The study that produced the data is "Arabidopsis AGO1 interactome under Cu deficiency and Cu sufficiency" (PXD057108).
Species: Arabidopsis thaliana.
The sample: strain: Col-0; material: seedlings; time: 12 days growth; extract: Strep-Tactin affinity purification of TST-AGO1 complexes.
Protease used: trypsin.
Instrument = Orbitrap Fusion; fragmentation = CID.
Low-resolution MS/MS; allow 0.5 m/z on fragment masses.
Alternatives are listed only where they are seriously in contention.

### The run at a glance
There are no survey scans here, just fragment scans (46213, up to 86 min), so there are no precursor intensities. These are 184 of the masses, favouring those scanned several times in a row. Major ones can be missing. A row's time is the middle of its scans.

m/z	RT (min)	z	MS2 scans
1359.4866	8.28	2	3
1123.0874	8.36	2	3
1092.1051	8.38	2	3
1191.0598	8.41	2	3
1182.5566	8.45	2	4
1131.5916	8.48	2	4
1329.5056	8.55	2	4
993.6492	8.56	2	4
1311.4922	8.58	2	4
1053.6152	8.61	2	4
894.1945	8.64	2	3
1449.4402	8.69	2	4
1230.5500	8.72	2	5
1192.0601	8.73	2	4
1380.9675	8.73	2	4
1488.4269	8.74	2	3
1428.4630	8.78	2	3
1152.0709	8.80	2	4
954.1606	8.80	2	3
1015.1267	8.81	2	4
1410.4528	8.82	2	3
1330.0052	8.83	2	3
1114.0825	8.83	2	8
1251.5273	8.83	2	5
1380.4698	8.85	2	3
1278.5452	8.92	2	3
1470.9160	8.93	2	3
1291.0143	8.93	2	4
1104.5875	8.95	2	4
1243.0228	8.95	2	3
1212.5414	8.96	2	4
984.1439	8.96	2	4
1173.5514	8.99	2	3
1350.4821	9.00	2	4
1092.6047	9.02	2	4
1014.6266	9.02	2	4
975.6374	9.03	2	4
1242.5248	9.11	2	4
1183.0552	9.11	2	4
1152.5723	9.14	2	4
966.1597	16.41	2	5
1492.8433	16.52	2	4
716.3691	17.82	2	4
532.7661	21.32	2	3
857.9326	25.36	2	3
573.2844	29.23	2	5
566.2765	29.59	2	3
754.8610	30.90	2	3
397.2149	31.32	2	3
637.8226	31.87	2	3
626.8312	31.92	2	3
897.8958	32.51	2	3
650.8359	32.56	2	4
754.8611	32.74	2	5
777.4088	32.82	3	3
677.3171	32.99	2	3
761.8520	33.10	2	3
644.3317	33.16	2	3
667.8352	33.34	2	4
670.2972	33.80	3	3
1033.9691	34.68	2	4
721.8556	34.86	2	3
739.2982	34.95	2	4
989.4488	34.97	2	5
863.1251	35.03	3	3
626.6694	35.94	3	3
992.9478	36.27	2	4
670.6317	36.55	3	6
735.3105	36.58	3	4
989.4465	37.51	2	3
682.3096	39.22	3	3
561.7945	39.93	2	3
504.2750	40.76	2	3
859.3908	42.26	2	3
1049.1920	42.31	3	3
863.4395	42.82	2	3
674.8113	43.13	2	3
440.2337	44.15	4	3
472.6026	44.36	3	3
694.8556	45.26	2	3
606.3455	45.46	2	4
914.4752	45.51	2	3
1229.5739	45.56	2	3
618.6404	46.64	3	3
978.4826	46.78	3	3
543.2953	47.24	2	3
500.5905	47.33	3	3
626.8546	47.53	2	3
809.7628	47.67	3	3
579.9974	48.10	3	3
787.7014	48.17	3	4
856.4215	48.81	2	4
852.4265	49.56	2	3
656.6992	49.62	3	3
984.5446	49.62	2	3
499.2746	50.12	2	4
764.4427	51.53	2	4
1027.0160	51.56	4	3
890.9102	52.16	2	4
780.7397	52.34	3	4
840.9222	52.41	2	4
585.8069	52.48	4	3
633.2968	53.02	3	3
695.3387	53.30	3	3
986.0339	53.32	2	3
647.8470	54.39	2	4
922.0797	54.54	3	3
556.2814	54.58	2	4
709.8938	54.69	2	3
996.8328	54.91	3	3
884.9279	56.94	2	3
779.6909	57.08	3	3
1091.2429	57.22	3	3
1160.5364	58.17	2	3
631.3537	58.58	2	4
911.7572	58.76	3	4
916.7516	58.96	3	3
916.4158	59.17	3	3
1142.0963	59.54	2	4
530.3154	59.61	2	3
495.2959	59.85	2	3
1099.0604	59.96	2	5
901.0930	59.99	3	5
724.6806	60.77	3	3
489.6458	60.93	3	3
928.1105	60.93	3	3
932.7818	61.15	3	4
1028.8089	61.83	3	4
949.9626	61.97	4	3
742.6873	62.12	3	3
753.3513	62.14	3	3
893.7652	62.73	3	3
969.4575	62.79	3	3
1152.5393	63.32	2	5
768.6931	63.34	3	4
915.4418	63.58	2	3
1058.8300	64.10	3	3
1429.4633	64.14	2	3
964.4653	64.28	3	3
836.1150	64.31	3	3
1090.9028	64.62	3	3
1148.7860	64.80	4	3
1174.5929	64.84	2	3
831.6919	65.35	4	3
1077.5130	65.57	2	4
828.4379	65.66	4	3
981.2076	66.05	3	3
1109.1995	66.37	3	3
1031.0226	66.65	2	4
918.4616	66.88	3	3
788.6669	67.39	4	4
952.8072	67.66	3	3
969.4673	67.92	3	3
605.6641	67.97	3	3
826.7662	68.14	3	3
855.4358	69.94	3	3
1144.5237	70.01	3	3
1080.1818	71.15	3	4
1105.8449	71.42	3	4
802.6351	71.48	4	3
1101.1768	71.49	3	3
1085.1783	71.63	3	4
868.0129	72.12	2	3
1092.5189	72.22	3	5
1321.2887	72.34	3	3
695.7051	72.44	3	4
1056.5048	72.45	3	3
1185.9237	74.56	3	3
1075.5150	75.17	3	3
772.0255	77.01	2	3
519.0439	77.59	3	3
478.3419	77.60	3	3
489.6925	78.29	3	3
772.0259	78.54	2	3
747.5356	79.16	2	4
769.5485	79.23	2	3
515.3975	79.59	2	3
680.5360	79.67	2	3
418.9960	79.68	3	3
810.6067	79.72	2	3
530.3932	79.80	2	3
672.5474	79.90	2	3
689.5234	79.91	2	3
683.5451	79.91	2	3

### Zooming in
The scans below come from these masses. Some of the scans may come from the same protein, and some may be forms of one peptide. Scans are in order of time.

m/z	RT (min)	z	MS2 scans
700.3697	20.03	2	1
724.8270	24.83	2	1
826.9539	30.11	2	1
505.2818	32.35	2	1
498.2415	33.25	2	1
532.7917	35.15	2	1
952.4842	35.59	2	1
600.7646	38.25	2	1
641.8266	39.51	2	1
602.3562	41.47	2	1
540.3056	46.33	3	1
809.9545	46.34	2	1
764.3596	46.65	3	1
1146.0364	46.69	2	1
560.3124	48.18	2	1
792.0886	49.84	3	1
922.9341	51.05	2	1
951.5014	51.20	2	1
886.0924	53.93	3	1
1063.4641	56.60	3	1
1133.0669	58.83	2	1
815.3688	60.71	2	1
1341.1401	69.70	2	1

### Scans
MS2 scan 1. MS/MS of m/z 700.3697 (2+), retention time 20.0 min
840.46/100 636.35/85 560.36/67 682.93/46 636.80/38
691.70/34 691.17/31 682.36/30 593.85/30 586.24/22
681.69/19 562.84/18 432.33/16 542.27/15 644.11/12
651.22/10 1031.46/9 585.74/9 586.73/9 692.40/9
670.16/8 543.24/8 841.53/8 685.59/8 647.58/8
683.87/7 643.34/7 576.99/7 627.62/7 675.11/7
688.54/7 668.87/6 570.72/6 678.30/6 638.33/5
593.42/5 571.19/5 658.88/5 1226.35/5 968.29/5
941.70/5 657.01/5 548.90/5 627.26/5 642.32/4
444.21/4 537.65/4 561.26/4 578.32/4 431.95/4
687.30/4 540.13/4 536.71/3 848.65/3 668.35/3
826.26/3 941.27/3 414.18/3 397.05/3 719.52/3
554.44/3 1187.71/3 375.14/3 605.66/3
Top candidate: GRTEIAPDQREK, almost certain
Assignments:
ion	m/z
b8	840.46
y4	560.36
precursor-H2O^2+	691.70
y10^2+	593.85
b10^2+	562.84
y3	432.33
y4-H2O	542.27
b8 isotope	841.53
b4	444.21
y4 isotope	561.26

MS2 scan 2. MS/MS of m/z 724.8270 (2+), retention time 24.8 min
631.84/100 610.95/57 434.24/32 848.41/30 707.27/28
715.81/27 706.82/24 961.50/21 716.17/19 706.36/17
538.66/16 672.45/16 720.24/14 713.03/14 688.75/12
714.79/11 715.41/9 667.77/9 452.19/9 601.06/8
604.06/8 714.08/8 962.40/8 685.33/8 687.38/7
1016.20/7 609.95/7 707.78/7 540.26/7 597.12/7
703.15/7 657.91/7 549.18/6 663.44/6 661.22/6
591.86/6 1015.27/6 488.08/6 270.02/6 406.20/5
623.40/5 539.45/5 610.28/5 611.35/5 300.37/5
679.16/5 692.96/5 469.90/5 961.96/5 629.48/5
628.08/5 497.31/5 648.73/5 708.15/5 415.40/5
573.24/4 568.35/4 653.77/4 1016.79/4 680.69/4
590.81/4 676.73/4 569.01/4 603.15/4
Top candidate: ADGEDLKGNDC[Carbamidomethyl]VR, almost certain
Assignments:
ion	m/z
y11^2+	631.84
y3	434.24
y7	848.41
precursor-H2O^2+	715.81
y8	961.50
y9^2+	538.66
y6	720.24
y4	549.18
b5	488.08
a6	573.24

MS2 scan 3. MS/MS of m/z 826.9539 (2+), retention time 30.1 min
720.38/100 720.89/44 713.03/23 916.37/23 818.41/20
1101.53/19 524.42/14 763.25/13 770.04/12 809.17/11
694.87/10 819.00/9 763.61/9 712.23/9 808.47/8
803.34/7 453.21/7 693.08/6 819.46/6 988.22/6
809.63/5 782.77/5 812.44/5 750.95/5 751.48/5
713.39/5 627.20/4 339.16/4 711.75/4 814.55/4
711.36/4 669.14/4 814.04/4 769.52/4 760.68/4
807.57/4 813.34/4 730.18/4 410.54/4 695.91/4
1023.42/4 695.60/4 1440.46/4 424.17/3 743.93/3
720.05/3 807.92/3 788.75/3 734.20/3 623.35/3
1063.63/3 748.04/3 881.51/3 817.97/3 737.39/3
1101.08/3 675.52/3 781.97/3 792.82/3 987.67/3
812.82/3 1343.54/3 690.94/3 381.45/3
Top candidate: NVPLKNAPPVSASGSSK, almost certain
Assignments:
ion	m/z
y15^2+	720.89
y10	916.37
y12	1101.53
a5	524.42
y16^2+	770.04
b4	424.17
y7	623.35
precursor-H2O^2+	817.97
b7	737.39

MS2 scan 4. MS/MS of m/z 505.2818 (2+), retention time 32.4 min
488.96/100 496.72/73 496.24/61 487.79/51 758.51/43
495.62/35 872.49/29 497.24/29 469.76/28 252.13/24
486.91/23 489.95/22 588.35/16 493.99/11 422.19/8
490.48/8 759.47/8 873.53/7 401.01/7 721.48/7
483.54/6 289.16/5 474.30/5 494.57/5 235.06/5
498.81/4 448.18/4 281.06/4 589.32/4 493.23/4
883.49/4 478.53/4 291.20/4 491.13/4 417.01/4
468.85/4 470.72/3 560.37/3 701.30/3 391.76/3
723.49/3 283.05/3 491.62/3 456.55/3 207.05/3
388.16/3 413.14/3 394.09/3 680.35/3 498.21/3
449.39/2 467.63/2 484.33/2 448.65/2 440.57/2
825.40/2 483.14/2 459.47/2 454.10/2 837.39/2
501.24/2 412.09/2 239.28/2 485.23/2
Top candidate: HNGLSLVGGR, almost certain
Assignments:
ion	m/z
precursor-H2O^2+	496.24
y8	758.51
y9	872.49
b2	252.13
y6	588.35
b4	422.19
y8 isotope	759.47
y9 isotope	873.53
b7	721.48
y3	289.16
b2-NH3	235.06
a3	281.06
y6 isotope	589.32
b3-H2O	291.20
y4	388.16
y5	501.24

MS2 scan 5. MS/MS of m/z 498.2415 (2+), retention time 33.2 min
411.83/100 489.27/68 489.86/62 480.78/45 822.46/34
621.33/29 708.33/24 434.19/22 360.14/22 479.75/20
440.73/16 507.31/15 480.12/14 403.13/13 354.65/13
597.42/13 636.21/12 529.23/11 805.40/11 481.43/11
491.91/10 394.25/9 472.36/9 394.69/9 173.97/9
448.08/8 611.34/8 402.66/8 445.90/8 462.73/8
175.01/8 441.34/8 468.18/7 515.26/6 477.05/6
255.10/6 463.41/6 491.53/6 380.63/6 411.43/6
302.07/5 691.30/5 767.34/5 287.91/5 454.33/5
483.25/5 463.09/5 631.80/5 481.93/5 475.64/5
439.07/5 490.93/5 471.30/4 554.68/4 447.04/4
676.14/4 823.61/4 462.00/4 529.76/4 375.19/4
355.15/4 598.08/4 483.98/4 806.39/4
Top candidate: [Acetyl]-MNSNFGKR, almost certain
Assignments:
ion	m/z
y7^2+	411.83
precursor-H2O^2+	489.27
y7	822.46
y5	621.33
y6	708.33
y3	360.14
y4	507.31
y6^2+	354.65
b5	636.21
y7-NH3	805.40
b1	173.97
y6-NH3	691.30
b6-NH3	676.14
y7 isotope	823.61
b3	375.19
y7-NH3 isotope	806.39

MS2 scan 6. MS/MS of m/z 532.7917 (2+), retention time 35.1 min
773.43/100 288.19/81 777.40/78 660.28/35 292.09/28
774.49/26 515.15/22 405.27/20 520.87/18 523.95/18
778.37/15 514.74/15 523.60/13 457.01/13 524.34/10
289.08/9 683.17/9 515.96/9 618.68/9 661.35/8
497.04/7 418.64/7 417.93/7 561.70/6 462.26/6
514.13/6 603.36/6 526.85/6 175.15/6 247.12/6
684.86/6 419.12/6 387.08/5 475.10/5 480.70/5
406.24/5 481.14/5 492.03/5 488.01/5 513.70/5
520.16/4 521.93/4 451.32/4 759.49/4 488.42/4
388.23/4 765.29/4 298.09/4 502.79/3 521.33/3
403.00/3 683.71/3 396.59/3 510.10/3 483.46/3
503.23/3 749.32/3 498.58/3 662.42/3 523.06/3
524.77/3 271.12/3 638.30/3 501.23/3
Top candidate: YKLGAEDLR, almost certain
Assignments:
ion	m/z
y7	773.43
y2	288.19
b7	777.40
y6	660.28
b2	292.09
y7 isotope	774.49
y4-NH3 or b5-H2O	515.15
b3	405.27
precursor-H2O^2+	523.95
b7 isotope	778.37
y6 isotope	661.35
b4	462.26
y5	603.36
y1	175.15
b3 isotope	406.24

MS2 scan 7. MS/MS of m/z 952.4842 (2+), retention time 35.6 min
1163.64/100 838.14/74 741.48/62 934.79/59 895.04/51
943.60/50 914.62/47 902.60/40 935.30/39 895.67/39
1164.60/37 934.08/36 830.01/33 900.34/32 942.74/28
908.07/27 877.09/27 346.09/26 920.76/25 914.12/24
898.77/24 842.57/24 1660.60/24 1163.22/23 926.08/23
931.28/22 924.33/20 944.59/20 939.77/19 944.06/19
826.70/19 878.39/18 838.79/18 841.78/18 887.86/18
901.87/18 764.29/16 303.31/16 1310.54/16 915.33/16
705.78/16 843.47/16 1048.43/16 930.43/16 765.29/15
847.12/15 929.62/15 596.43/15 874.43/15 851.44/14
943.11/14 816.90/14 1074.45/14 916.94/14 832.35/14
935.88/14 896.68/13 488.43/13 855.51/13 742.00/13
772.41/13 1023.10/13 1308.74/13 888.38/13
Top candidate: KRLEVDYGLSGPNEGNR, highly likely
Assignments:
ion	m/z
y11	1163.64
b6	741.48
y11 isotope	1164.60
y8	830.01
y3	346.09
b9	1074.45
y16^2+	888.38

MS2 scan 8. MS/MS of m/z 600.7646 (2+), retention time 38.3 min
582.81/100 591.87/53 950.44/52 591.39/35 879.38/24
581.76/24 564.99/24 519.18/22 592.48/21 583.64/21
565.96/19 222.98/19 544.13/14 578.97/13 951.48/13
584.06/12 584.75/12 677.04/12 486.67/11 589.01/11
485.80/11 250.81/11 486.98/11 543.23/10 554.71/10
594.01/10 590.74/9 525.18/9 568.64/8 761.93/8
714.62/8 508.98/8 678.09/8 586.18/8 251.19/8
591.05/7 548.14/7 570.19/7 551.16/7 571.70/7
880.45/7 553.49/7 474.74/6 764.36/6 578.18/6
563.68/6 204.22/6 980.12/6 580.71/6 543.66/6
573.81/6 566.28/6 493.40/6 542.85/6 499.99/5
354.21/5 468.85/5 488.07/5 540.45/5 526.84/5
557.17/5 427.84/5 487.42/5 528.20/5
Top candidate: SYADNMSDIGK, almost certain
Assignments:
ion	m/z
precursor-H2O^2+	591.87
y9	950.44
y8	879.38
y5	519.18
a2	222.98
y9 isotope	951.48
b2	250.81
b5	551.16
y8 isotope	880.45
y7	764.36
y2	204.22
y10^2+	557.17

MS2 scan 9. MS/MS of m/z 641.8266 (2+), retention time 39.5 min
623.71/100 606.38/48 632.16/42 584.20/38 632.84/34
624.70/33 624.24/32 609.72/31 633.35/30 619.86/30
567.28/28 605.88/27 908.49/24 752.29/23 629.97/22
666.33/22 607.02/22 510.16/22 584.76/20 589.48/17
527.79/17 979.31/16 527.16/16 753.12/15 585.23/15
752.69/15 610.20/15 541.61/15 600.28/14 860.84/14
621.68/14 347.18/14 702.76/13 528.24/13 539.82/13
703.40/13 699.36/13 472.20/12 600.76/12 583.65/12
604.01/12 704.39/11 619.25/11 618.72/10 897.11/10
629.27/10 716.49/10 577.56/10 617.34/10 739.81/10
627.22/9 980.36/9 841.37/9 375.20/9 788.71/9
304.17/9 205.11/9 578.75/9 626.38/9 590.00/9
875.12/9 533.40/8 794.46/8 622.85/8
Top candidate: GFVANQVGYAEK, almost certain
Assignments:
ion	m/z
precursor-H2O^2+	632.84
y5	567.28
y8	908.49
y6	666.33
y4	510.16
y9	979.31
b6-NH3	600.28
y3	347.18
y10^2+	539.82
b7-NH3	699.36
b5-NH3	472.20
b7	716.49
b6	617.34
y9 isotope	980.36
b4	375.20
b3	304.17
b2	205.11
y7	794.46

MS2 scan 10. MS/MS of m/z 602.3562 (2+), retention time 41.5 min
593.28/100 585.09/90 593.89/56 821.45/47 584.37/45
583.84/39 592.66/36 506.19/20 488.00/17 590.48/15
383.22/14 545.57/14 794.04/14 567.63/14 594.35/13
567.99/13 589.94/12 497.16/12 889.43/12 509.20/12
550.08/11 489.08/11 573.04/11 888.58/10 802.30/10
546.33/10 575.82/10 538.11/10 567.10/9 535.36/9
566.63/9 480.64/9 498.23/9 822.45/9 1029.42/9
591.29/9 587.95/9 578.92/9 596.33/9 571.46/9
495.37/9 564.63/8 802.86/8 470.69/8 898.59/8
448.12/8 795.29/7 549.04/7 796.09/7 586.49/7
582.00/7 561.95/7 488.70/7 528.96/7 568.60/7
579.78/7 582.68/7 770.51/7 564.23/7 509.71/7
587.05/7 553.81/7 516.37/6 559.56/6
Top candidate: LIRPAYIAMR, highly likely
Assignments:
ion	m/z
precursor-H2O^2+	593.28
y7	821.45
b3	383.22
y7 isotope	822.45
b9	1029.42
b8	898.59

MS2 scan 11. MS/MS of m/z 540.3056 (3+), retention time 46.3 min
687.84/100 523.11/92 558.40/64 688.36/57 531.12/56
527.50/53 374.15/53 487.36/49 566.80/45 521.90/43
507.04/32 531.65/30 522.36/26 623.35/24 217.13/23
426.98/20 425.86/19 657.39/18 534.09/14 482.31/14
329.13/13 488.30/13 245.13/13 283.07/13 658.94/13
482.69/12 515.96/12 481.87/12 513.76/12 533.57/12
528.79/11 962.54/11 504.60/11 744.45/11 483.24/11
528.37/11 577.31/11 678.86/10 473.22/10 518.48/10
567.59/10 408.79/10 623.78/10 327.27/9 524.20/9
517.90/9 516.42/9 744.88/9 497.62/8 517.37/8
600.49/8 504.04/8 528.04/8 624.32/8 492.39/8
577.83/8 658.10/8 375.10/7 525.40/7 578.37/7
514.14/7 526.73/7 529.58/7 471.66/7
Top candidate: MIESKPLYVAIAQR, almost certain
Assignments:
ion	m/z
y12^2+	687.84
y5	558.40
b9^2+	531.12
b3 or y3	374.15
y4	487.36
b10^2+	566.80
b9-H2O^2+	522.36
b11^2+ or y11^2+	623.35
a2	217.13
y6	657.39
y4 isotope	488.30
b2	245.13
b12^2+	658.94
y9^2+	515.96
b8^2+	481.87
b8	962.54
y13^2+	744.45

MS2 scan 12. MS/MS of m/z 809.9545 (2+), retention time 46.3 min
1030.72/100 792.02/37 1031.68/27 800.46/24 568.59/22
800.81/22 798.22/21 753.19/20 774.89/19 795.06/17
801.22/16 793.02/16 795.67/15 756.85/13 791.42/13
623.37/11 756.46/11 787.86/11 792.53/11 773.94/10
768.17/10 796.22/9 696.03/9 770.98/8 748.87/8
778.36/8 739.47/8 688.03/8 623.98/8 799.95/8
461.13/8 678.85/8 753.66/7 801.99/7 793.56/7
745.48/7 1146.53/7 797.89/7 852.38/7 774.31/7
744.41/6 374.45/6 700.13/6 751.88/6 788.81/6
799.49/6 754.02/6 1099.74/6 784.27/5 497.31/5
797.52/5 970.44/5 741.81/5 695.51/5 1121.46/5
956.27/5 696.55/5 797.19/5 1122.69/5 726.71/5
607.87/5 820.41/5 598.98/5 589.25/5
Top candidate: MIESKPLYVAIAQR, almost certain
Assignments:
ion	m/z
y9	1030.72
y9 isotope	1031.68
precursor-H2O^2+	800.81
y11^2+ or b11^2+	623.37
y12^2+	688.03
b4	461.13
y13^2+	744.41
b7	799.49
y7	820.41
b5	589.25

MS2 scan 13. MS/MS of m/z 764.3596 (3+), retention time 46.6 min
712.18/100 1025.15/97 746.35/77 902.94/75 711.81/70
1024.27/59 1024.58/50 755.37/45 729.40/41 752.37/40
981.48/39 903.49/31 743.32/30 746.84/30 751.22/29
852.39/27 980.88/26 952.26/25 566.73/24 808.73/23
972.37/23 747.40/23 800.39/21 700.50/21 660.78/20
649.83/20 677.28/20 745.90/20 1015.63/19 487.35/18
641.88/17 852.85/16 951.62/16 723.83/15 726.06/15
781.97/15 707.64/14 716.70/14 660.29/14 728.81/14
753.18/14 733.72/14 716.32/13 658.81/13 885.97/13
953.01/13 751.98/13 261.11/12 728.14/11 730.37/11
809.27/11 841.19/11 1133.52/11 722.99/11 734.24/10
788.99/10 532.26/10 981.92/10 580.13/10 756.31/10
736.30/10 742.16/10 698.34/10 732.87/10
Top candidate: SGVSGVTSFHSIC[Carbamidomethyl]GDAPEIENK, almost certain
Assignments:
ion	m/z
b15^2+	746.35
y16^2+	902.94
y19^2+	1024.27
y6	729.40
y15^2+	852.39
y18^2+	980.88
y10^2+	566.73
y14^2+	808.73
y9	972.37
y7	800.39
b13^2+	660.78
b6	487.35
b19^2+	951.62
b16^2+	781.97
y2	261.11
y6 isotope	730.37
b12^2+	580.13

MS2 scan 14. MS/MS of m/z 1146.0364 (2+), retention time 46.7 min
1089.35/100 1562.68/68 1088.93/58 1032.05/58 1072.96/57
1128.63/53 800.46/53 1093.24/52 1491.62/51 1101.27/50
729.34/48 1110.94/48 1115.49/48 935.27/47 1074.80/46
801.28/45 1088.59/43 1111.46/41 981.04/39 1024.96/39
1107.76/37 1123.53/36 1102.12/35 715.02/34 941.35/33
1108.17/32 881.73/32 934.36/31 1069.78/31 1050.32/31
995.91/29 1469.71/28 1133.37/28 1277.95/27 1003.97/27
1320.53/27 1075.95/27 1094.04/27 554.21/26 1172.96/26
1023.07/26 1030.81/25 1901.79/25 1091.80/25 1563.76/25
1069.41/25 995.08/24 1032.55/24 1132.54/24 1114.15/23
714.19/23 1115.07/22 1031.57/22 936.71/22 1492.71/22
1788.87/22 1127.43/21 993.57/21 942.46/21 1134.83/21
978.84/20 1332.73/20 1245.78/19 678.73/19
Same neutral mass as scan 13, in a different charge state and at about the same time. Recurring here: scan 13's y6, y7 and y18^2+.
Top candidate: SGVSGVTSFHSIC[Carbamidomethyl]GDAPEIENK, almost certain
Assignments:
ion	m/z
b16	1562.68
b21^2+	1072.96
y7	800.46
b15	1491.62
y6	729.34
y18^2+	981.04
y19^2+	1024.96
b10-H2O	941.35
y13	1469.71
b19	1901.79
b16 isotope	1563.76
y10	1132.54
b15 isotope	1492.71
b18	1788.87
b10-H2O isotope	942.46
y12	1332.73
y11	1245.78

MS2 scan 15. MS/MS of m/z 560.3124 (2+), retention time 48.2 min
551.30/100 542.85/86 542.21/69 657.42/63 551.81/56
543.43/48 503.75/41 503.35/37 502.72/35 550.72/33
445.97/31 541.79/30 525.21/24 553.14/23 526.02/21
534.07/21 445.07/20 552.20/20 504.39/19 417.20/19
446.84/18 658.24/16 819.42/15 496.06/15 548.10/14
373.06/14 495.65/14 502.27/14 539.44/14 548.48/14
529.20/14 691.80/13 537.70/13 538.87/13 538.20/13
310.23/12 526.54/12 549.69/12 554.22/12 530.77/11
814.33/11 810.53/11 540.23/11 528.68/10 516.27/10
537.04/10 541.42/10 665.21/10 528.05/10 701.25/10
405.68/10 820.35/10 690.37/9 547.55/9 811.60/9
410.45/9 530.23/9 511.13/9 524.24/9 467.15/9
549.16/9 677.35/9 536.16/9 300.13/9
Top candidate: LADFGLAREK, highly likely
Assignments:
ion	m/z
precursor-H2O^2+	551.30
y9^2+	503.75
y4	503.35
b3	300.13

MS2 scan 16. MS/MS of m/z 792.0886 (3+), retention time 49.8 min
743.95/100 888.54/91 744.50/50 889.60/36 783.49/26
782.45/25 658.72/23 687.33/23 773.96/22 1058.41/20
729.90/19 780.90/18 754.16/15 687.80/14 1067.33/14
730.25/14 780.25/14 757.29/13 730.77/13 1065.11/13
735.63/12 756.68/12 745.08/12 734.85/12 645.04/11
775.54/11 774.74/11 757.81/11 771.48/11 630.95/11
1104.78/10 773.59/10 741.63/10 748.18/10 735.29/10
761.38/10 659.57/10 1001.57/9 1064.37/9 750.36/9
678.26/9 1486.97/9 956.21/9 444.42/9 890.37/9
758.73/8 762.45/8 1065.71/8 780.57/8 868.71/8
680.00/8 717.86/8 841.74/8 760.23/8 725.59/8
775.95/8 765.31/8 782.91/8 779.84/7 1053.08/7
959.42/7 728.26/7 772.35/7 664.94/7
Top candidate: LQQVQQGHGNLLGIPSLSGGNEK, highly likely
Assignments:
ion	m/z
b14^2+	743.95
y9	888.54
b15-H2O^2+	783.49
b7	782.45
b13^2+	687.80
y21^2+	1067.33
y10	1001.57
b14	1486.97
b6	725.59
b7-NH3	765.31
b9-NH3	959.42
y15^2+	728.26

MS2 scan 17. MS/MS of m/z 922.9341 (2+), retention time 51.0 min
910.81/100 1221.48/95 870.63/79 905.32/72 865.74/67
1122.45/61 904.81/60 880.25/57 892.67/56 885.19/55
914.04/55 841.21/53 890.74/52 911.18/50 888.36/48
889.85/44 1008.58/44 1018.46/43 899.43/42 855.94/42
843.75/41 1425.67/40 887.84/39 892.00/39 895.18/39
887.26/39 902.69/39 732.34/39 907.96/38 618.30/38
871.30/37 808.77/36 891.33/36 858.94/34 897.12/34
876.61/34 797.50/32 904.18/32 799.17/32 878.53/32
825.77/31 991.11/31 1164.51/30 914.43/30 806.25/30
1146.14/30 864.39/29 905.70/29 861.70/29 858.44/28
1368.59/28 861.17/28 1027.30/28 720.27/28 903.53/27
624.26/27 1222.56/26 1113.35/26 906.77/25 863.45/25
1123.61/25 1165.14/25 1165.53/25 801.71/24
Top candidate: SKGFGFVNFENADDAAR, almost certain
Assignments:
ion	m/z
y11	1221.48
y10	1122.45
precursor-H2O^2+	914.04
y9	1008.58
y13	1425.67
y7	732.34
y6	618.30
y12	1368.59
y8	861.17
b6	624.26
y11 isotope	1222.56
b10	1113.35
y10 isotope	1123.61

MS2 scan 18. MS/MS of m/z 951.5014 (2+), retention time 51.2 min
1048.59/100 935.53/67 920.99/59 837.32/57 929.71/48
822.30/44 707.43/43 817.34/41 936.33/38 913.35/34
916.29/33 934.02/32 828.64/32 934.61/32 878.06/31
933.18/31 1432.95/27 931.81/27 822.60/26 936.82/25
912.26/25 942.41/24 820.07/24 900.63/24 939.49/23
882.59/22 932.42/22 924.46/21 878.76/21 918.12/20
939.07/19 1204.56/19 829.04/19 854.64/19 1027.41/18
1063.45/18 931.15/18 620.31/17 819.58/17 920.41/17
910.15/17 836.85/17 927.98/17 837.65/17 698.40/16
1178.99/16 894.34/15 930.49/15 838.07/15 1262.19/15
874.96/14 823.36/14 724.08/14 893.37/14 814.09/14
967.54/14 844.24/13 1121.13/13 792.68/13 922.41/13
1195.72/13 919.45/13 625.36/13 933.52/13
Top candidate: LDQIGNGGVIIDSGTSVTR, highly likely
Assignments:
ion	m/z
y10	1048.59
y9	935.53
y8	822.30
y7	707.43
y15	1432.95
precursor-H2O^2+	942.41
y12	1204.56
b9	854.64
y6	620.31
b7	698.40
b10	967.54
b12	1195.72

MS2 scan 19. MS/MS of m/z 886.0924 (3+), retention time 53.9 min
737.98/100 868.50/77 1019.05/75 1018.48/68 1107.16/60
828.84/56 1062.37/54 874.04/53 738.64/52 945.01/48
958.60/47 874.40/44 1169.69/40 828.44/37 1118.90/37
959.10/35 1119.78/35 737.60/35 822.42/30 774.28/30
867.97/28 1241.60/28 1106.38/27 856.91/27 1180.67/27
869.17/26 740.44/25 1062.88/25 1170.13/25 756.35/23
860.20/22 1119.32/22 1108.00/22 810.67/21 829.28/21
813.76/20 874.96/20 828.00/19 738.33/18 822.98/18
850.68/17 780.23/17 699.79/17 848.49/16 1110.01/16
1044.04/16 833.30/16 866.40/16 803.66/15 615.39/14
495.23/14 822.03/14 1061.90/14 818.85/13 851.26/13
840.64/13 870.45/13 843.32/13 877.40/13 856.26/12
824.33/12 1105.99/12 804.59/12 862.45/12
Top candidate: SSGSTNSFDFDLGLGSSQGRPLNGQK, highly likely
Assignments:
ion	m/z
y19^2+	1018.48
y20^2+	1062.37
y18^2+	945.01
y22^2+	1169.69
y24^3+	828.44
y21^2+	1118.90
y24^2+ or b12-NH3	1241.60
b22^2+	1106.38
y15^2+	756.35
y14^2+	699.79
b9-NH3	866.40

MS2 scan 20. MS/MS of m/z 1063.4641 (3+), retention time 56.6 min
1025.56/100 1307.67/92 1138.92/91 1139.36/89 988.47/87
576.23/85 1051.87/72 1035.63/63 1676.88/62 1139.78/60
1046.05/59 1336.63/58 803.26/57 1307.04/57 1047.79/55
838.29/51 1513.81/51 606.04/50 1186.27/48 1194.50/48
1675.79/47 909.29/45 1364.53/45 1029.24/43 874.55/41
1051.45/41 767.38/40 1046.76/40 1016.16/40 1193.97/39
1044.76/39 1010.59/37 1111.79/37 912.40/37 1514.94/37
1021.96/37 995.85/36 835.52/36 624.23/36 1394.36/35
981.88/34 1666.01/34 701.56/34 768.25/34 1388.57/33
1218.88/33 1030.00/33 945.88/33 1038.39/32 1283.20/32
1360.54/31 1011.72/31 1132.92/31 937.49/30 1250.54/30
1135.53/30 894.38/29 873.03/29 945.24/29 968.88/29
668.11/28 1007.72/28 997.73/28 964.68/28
Top candidate: TGGGMGYSSNPSGFSGGYTSSGGFNANLGGPSMK, highly likely
Assignments:
ion	m/z
y24^2+	1138.92
y10	988.47
y6	576.23
y14	1336.63
y8	803.26
b28^2+	1307.04
y28^2+ or b30^2+	1364.53
y9 or b19-H2O^2+	874.55
b26^2+	1193.97
b10	912.40
b7	624.23
y27^2+	1283.20
b27^2+	1250.54
y11	1135.53
b10-H2O	894.38
y18^2+	873.03
y20^2+	945.24

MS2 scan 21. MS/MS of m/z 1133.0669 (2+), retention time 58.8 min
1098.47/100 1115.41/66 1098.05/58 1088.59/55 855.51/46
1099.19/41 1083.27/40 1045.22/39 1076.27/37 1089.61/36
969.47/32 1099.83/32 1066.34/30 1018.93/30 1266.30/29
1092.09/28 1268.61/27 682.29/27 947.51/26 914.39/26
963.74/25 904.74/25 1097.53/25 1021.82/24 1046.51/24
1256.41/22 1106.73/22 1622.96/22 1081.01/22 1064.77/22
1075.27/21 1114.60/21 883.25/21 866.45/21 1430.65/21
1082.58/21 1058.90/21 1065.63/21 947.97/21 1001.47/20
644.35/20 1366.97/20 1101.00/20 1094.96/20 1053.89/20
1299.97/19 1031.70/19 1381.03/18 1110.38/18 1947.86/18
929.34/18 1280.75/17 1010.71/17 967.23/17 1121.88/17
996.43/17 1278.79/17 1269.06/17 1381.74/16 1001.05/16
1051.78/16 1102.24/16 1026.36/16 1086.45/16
Top candidate: SYADNMSDIGKINPDAALAIGK via the M+1 peak, more likely than not
Assignments:
ion	m/z
y9	855.51
y10	969.47
b6	682.29
b8-H2O	866.45
y11	1082.58
y14	1381.03
b19	1947.86
a10	1026.36

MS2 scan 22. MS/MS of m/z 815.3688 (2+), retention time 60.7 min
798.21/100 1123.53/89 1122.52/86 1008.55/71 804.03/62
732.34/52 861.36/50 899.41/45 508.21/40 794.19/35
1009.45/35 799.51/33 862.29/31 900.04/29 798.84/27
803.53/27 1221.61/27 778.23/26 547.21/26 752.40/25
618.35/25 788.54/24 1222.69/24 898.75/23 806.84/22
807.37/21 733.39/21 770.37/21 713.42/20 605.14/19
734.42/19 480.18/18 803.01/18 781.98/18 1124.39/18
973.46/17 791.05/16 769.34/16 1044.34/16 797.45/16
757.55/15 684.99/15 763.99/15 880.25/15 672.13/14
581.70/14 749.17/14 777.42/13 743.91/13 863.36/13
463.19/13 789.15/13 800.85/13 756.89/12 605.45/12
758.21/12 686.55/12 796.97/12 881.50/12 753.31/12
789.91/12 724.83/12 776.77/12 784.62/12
Relative to scan 17, this peptide measures about 215.13 Da lighter. The peaks in common include scan 17's y6, y7, y8, y9, y10 and y11.
Top candidate: GFGFVNFENADDAAR, almost certain
Assignments:
ion	m/z
y10	1122.52
y9	1008.55
y7	732.34
y8	861.36
b5	508.21
y9 isotope	1009.45
y8 isotope	862.29
y11	1221.61
y5	547.21
b7-NH3	752.40
y6	618.35
y11 isotope	1222.69
y7 isotope	733.39
y13^2+	713.42
b7	769.34
y12^2+	684.99
b6-NH3	605.45
b7-NH3 isotope	753.31

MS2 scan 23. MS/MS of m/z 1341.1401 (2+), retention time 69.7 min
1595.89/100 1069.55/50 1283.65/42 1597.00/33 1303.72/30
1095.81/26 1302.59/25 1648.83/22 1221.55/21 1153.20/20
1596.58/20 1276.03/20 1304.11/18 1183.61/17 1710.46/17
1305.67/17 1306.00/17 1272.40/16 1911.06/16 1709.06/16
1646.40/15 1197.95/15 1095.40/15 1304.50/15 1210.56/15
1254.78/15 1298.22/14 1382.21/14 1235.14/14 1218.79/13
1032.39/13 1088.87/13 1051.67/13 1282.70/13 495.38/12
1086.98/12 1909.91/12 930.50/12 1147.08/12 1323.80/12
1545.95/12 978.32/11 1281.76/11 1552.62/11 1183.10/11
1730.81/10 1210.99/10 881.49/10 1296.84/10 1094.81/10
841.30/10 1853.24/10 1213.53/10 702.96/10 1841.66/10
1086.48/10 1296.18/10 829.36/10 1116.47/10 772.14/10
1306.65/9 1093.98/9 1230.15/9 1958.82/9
Top candidate: NMAGGNLNGSGLPSNSDPFGSLVGFGSK, highly likely
Assignments:
ion	m/z
y16	1595.89
y11	1095.81
b13	1183.61
y20 isotope	1911.06
y17	1709.06
y12	1210.56
y26^2+	1218.79
y5	495.38
y20	1909.91
y25^2+	1183.10
b12	1086.48
b9	829.36

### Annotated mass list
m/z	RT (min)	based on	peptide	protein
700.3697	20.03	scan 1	GRTEIAPDQREK	Similarity to transcription regulator (Q9FK48)
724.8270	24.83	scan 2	ADGEDLKGNDC[Carbamidomethyl]VR	RRC1
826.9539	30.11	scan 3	NVPLKNAPPVSASGSSK	Tetratricopeptide repeat (TPR)-like superfamily protein (A0A654F7W2)
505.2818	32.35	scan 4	HNGLSLVGGR	RRC1
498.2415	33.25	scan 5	[Acetyl]-MNSNFGKR	Tetratricopeptide repeat (TPR)-like superfamily protein (A0A654F7W2)
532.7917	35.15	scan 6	YKLGAEDLR	Tetratricopeptide repeat (TPR)-like superfamily protein (A0A654F7W2)
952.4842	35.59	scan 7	KRLEVDYGLSGPNEGNR	RRC1
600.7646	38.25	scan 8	SYADNMSDIGK	RRC1
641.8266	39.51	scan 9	GFVANQVGYAEK	SNX2B
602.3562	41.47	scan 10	LIRPAYIAMR	APF2
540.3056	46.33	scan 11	MIESKPLYVAIAQR	PAB2
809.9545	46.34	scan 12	MIESKPLYVAIAQR	PAB2
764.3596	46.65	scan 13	SGVSGVTSFHSIC[Carbamidomethyl]GDAPEIENK	RRC1
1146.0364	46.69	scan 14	SGVSGVTSFHSIC[Carbamidomethyl]GDAPEIENK	RRC1
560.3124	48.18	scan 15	LADFGLAREK	a variant or close relative of CDKC-2
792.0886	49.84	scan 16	LQQVQQGHGNLLGIPSLSGGNEK	Similarity to transcription regulator (Q9FK48)
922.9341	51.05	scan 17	SKGFGFVNFENADDAAR	PAB2
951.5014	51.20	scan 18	LDQIGNGGVIIDSGTSVTR	APF2
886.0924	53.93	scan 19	SSGSTNSFDFDLGLGSSQGRPLNGQK	Tetratricopeptide repeat (TPR)-like superfamily protein (A0A654F7W2)
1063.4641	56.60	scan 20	TGGGMGYSSNPSGFSGGYTSSGGFNANLGGPSMK	Tetratricopeptide repeat (TPR)-like superfamily protein (A0A654F7W2)
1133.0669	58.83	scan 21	SYADNMSDIGKINPDAALAIGK via the M+1 peak (uncertain)	RRC1, if the peptide is right
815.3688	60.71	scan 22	GFGFVNFENADDAAR	PAB2
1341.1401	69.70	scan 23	NMAGGNLNGSGLPSNSDPFGSLVGFGSK	Tetratricopeptide repeat (TPR)-like superfamily protein (A0A654F7W2)

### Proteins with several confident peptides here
- Scans 1 and 16: 2 peptides of Similarity to transcription regulator (Q9FK48). These scans cover residues 490-501 and 506-528 of its 889 residues.
- Scans 2, 4, 7, 8, 13 and 14: 5 peptides of Protein RRC1 (RRC1, Q9C5J3). These scans cover residues 581-613, 645-654, 772-784 and 833-849 of its 946 residues. Scan 21 may belong here too.
- Scans 3, 5, 6, 19, 20 and 23: 6 peptides of Tetratricopeptide repeat (TPR)-like superfamily protein (At3g16760, A0A654F7W2). These scans cover residues 1-34, 125-141, 162-223 and 443-451 of its 475 residues.
- Scans 10 and 18: 2 peptides of Aspartyl protease family protein 2 (APF2, Q9LNJ3). These scans cover residues 354-382 of its 485 residues.
- Scans 11, 12, 17 and 22: 3 peptides of Polyadenylate-binding protein 2 (PAB2, P42731). These scans cover residues 254-270 and 382-395 of its 629 residues.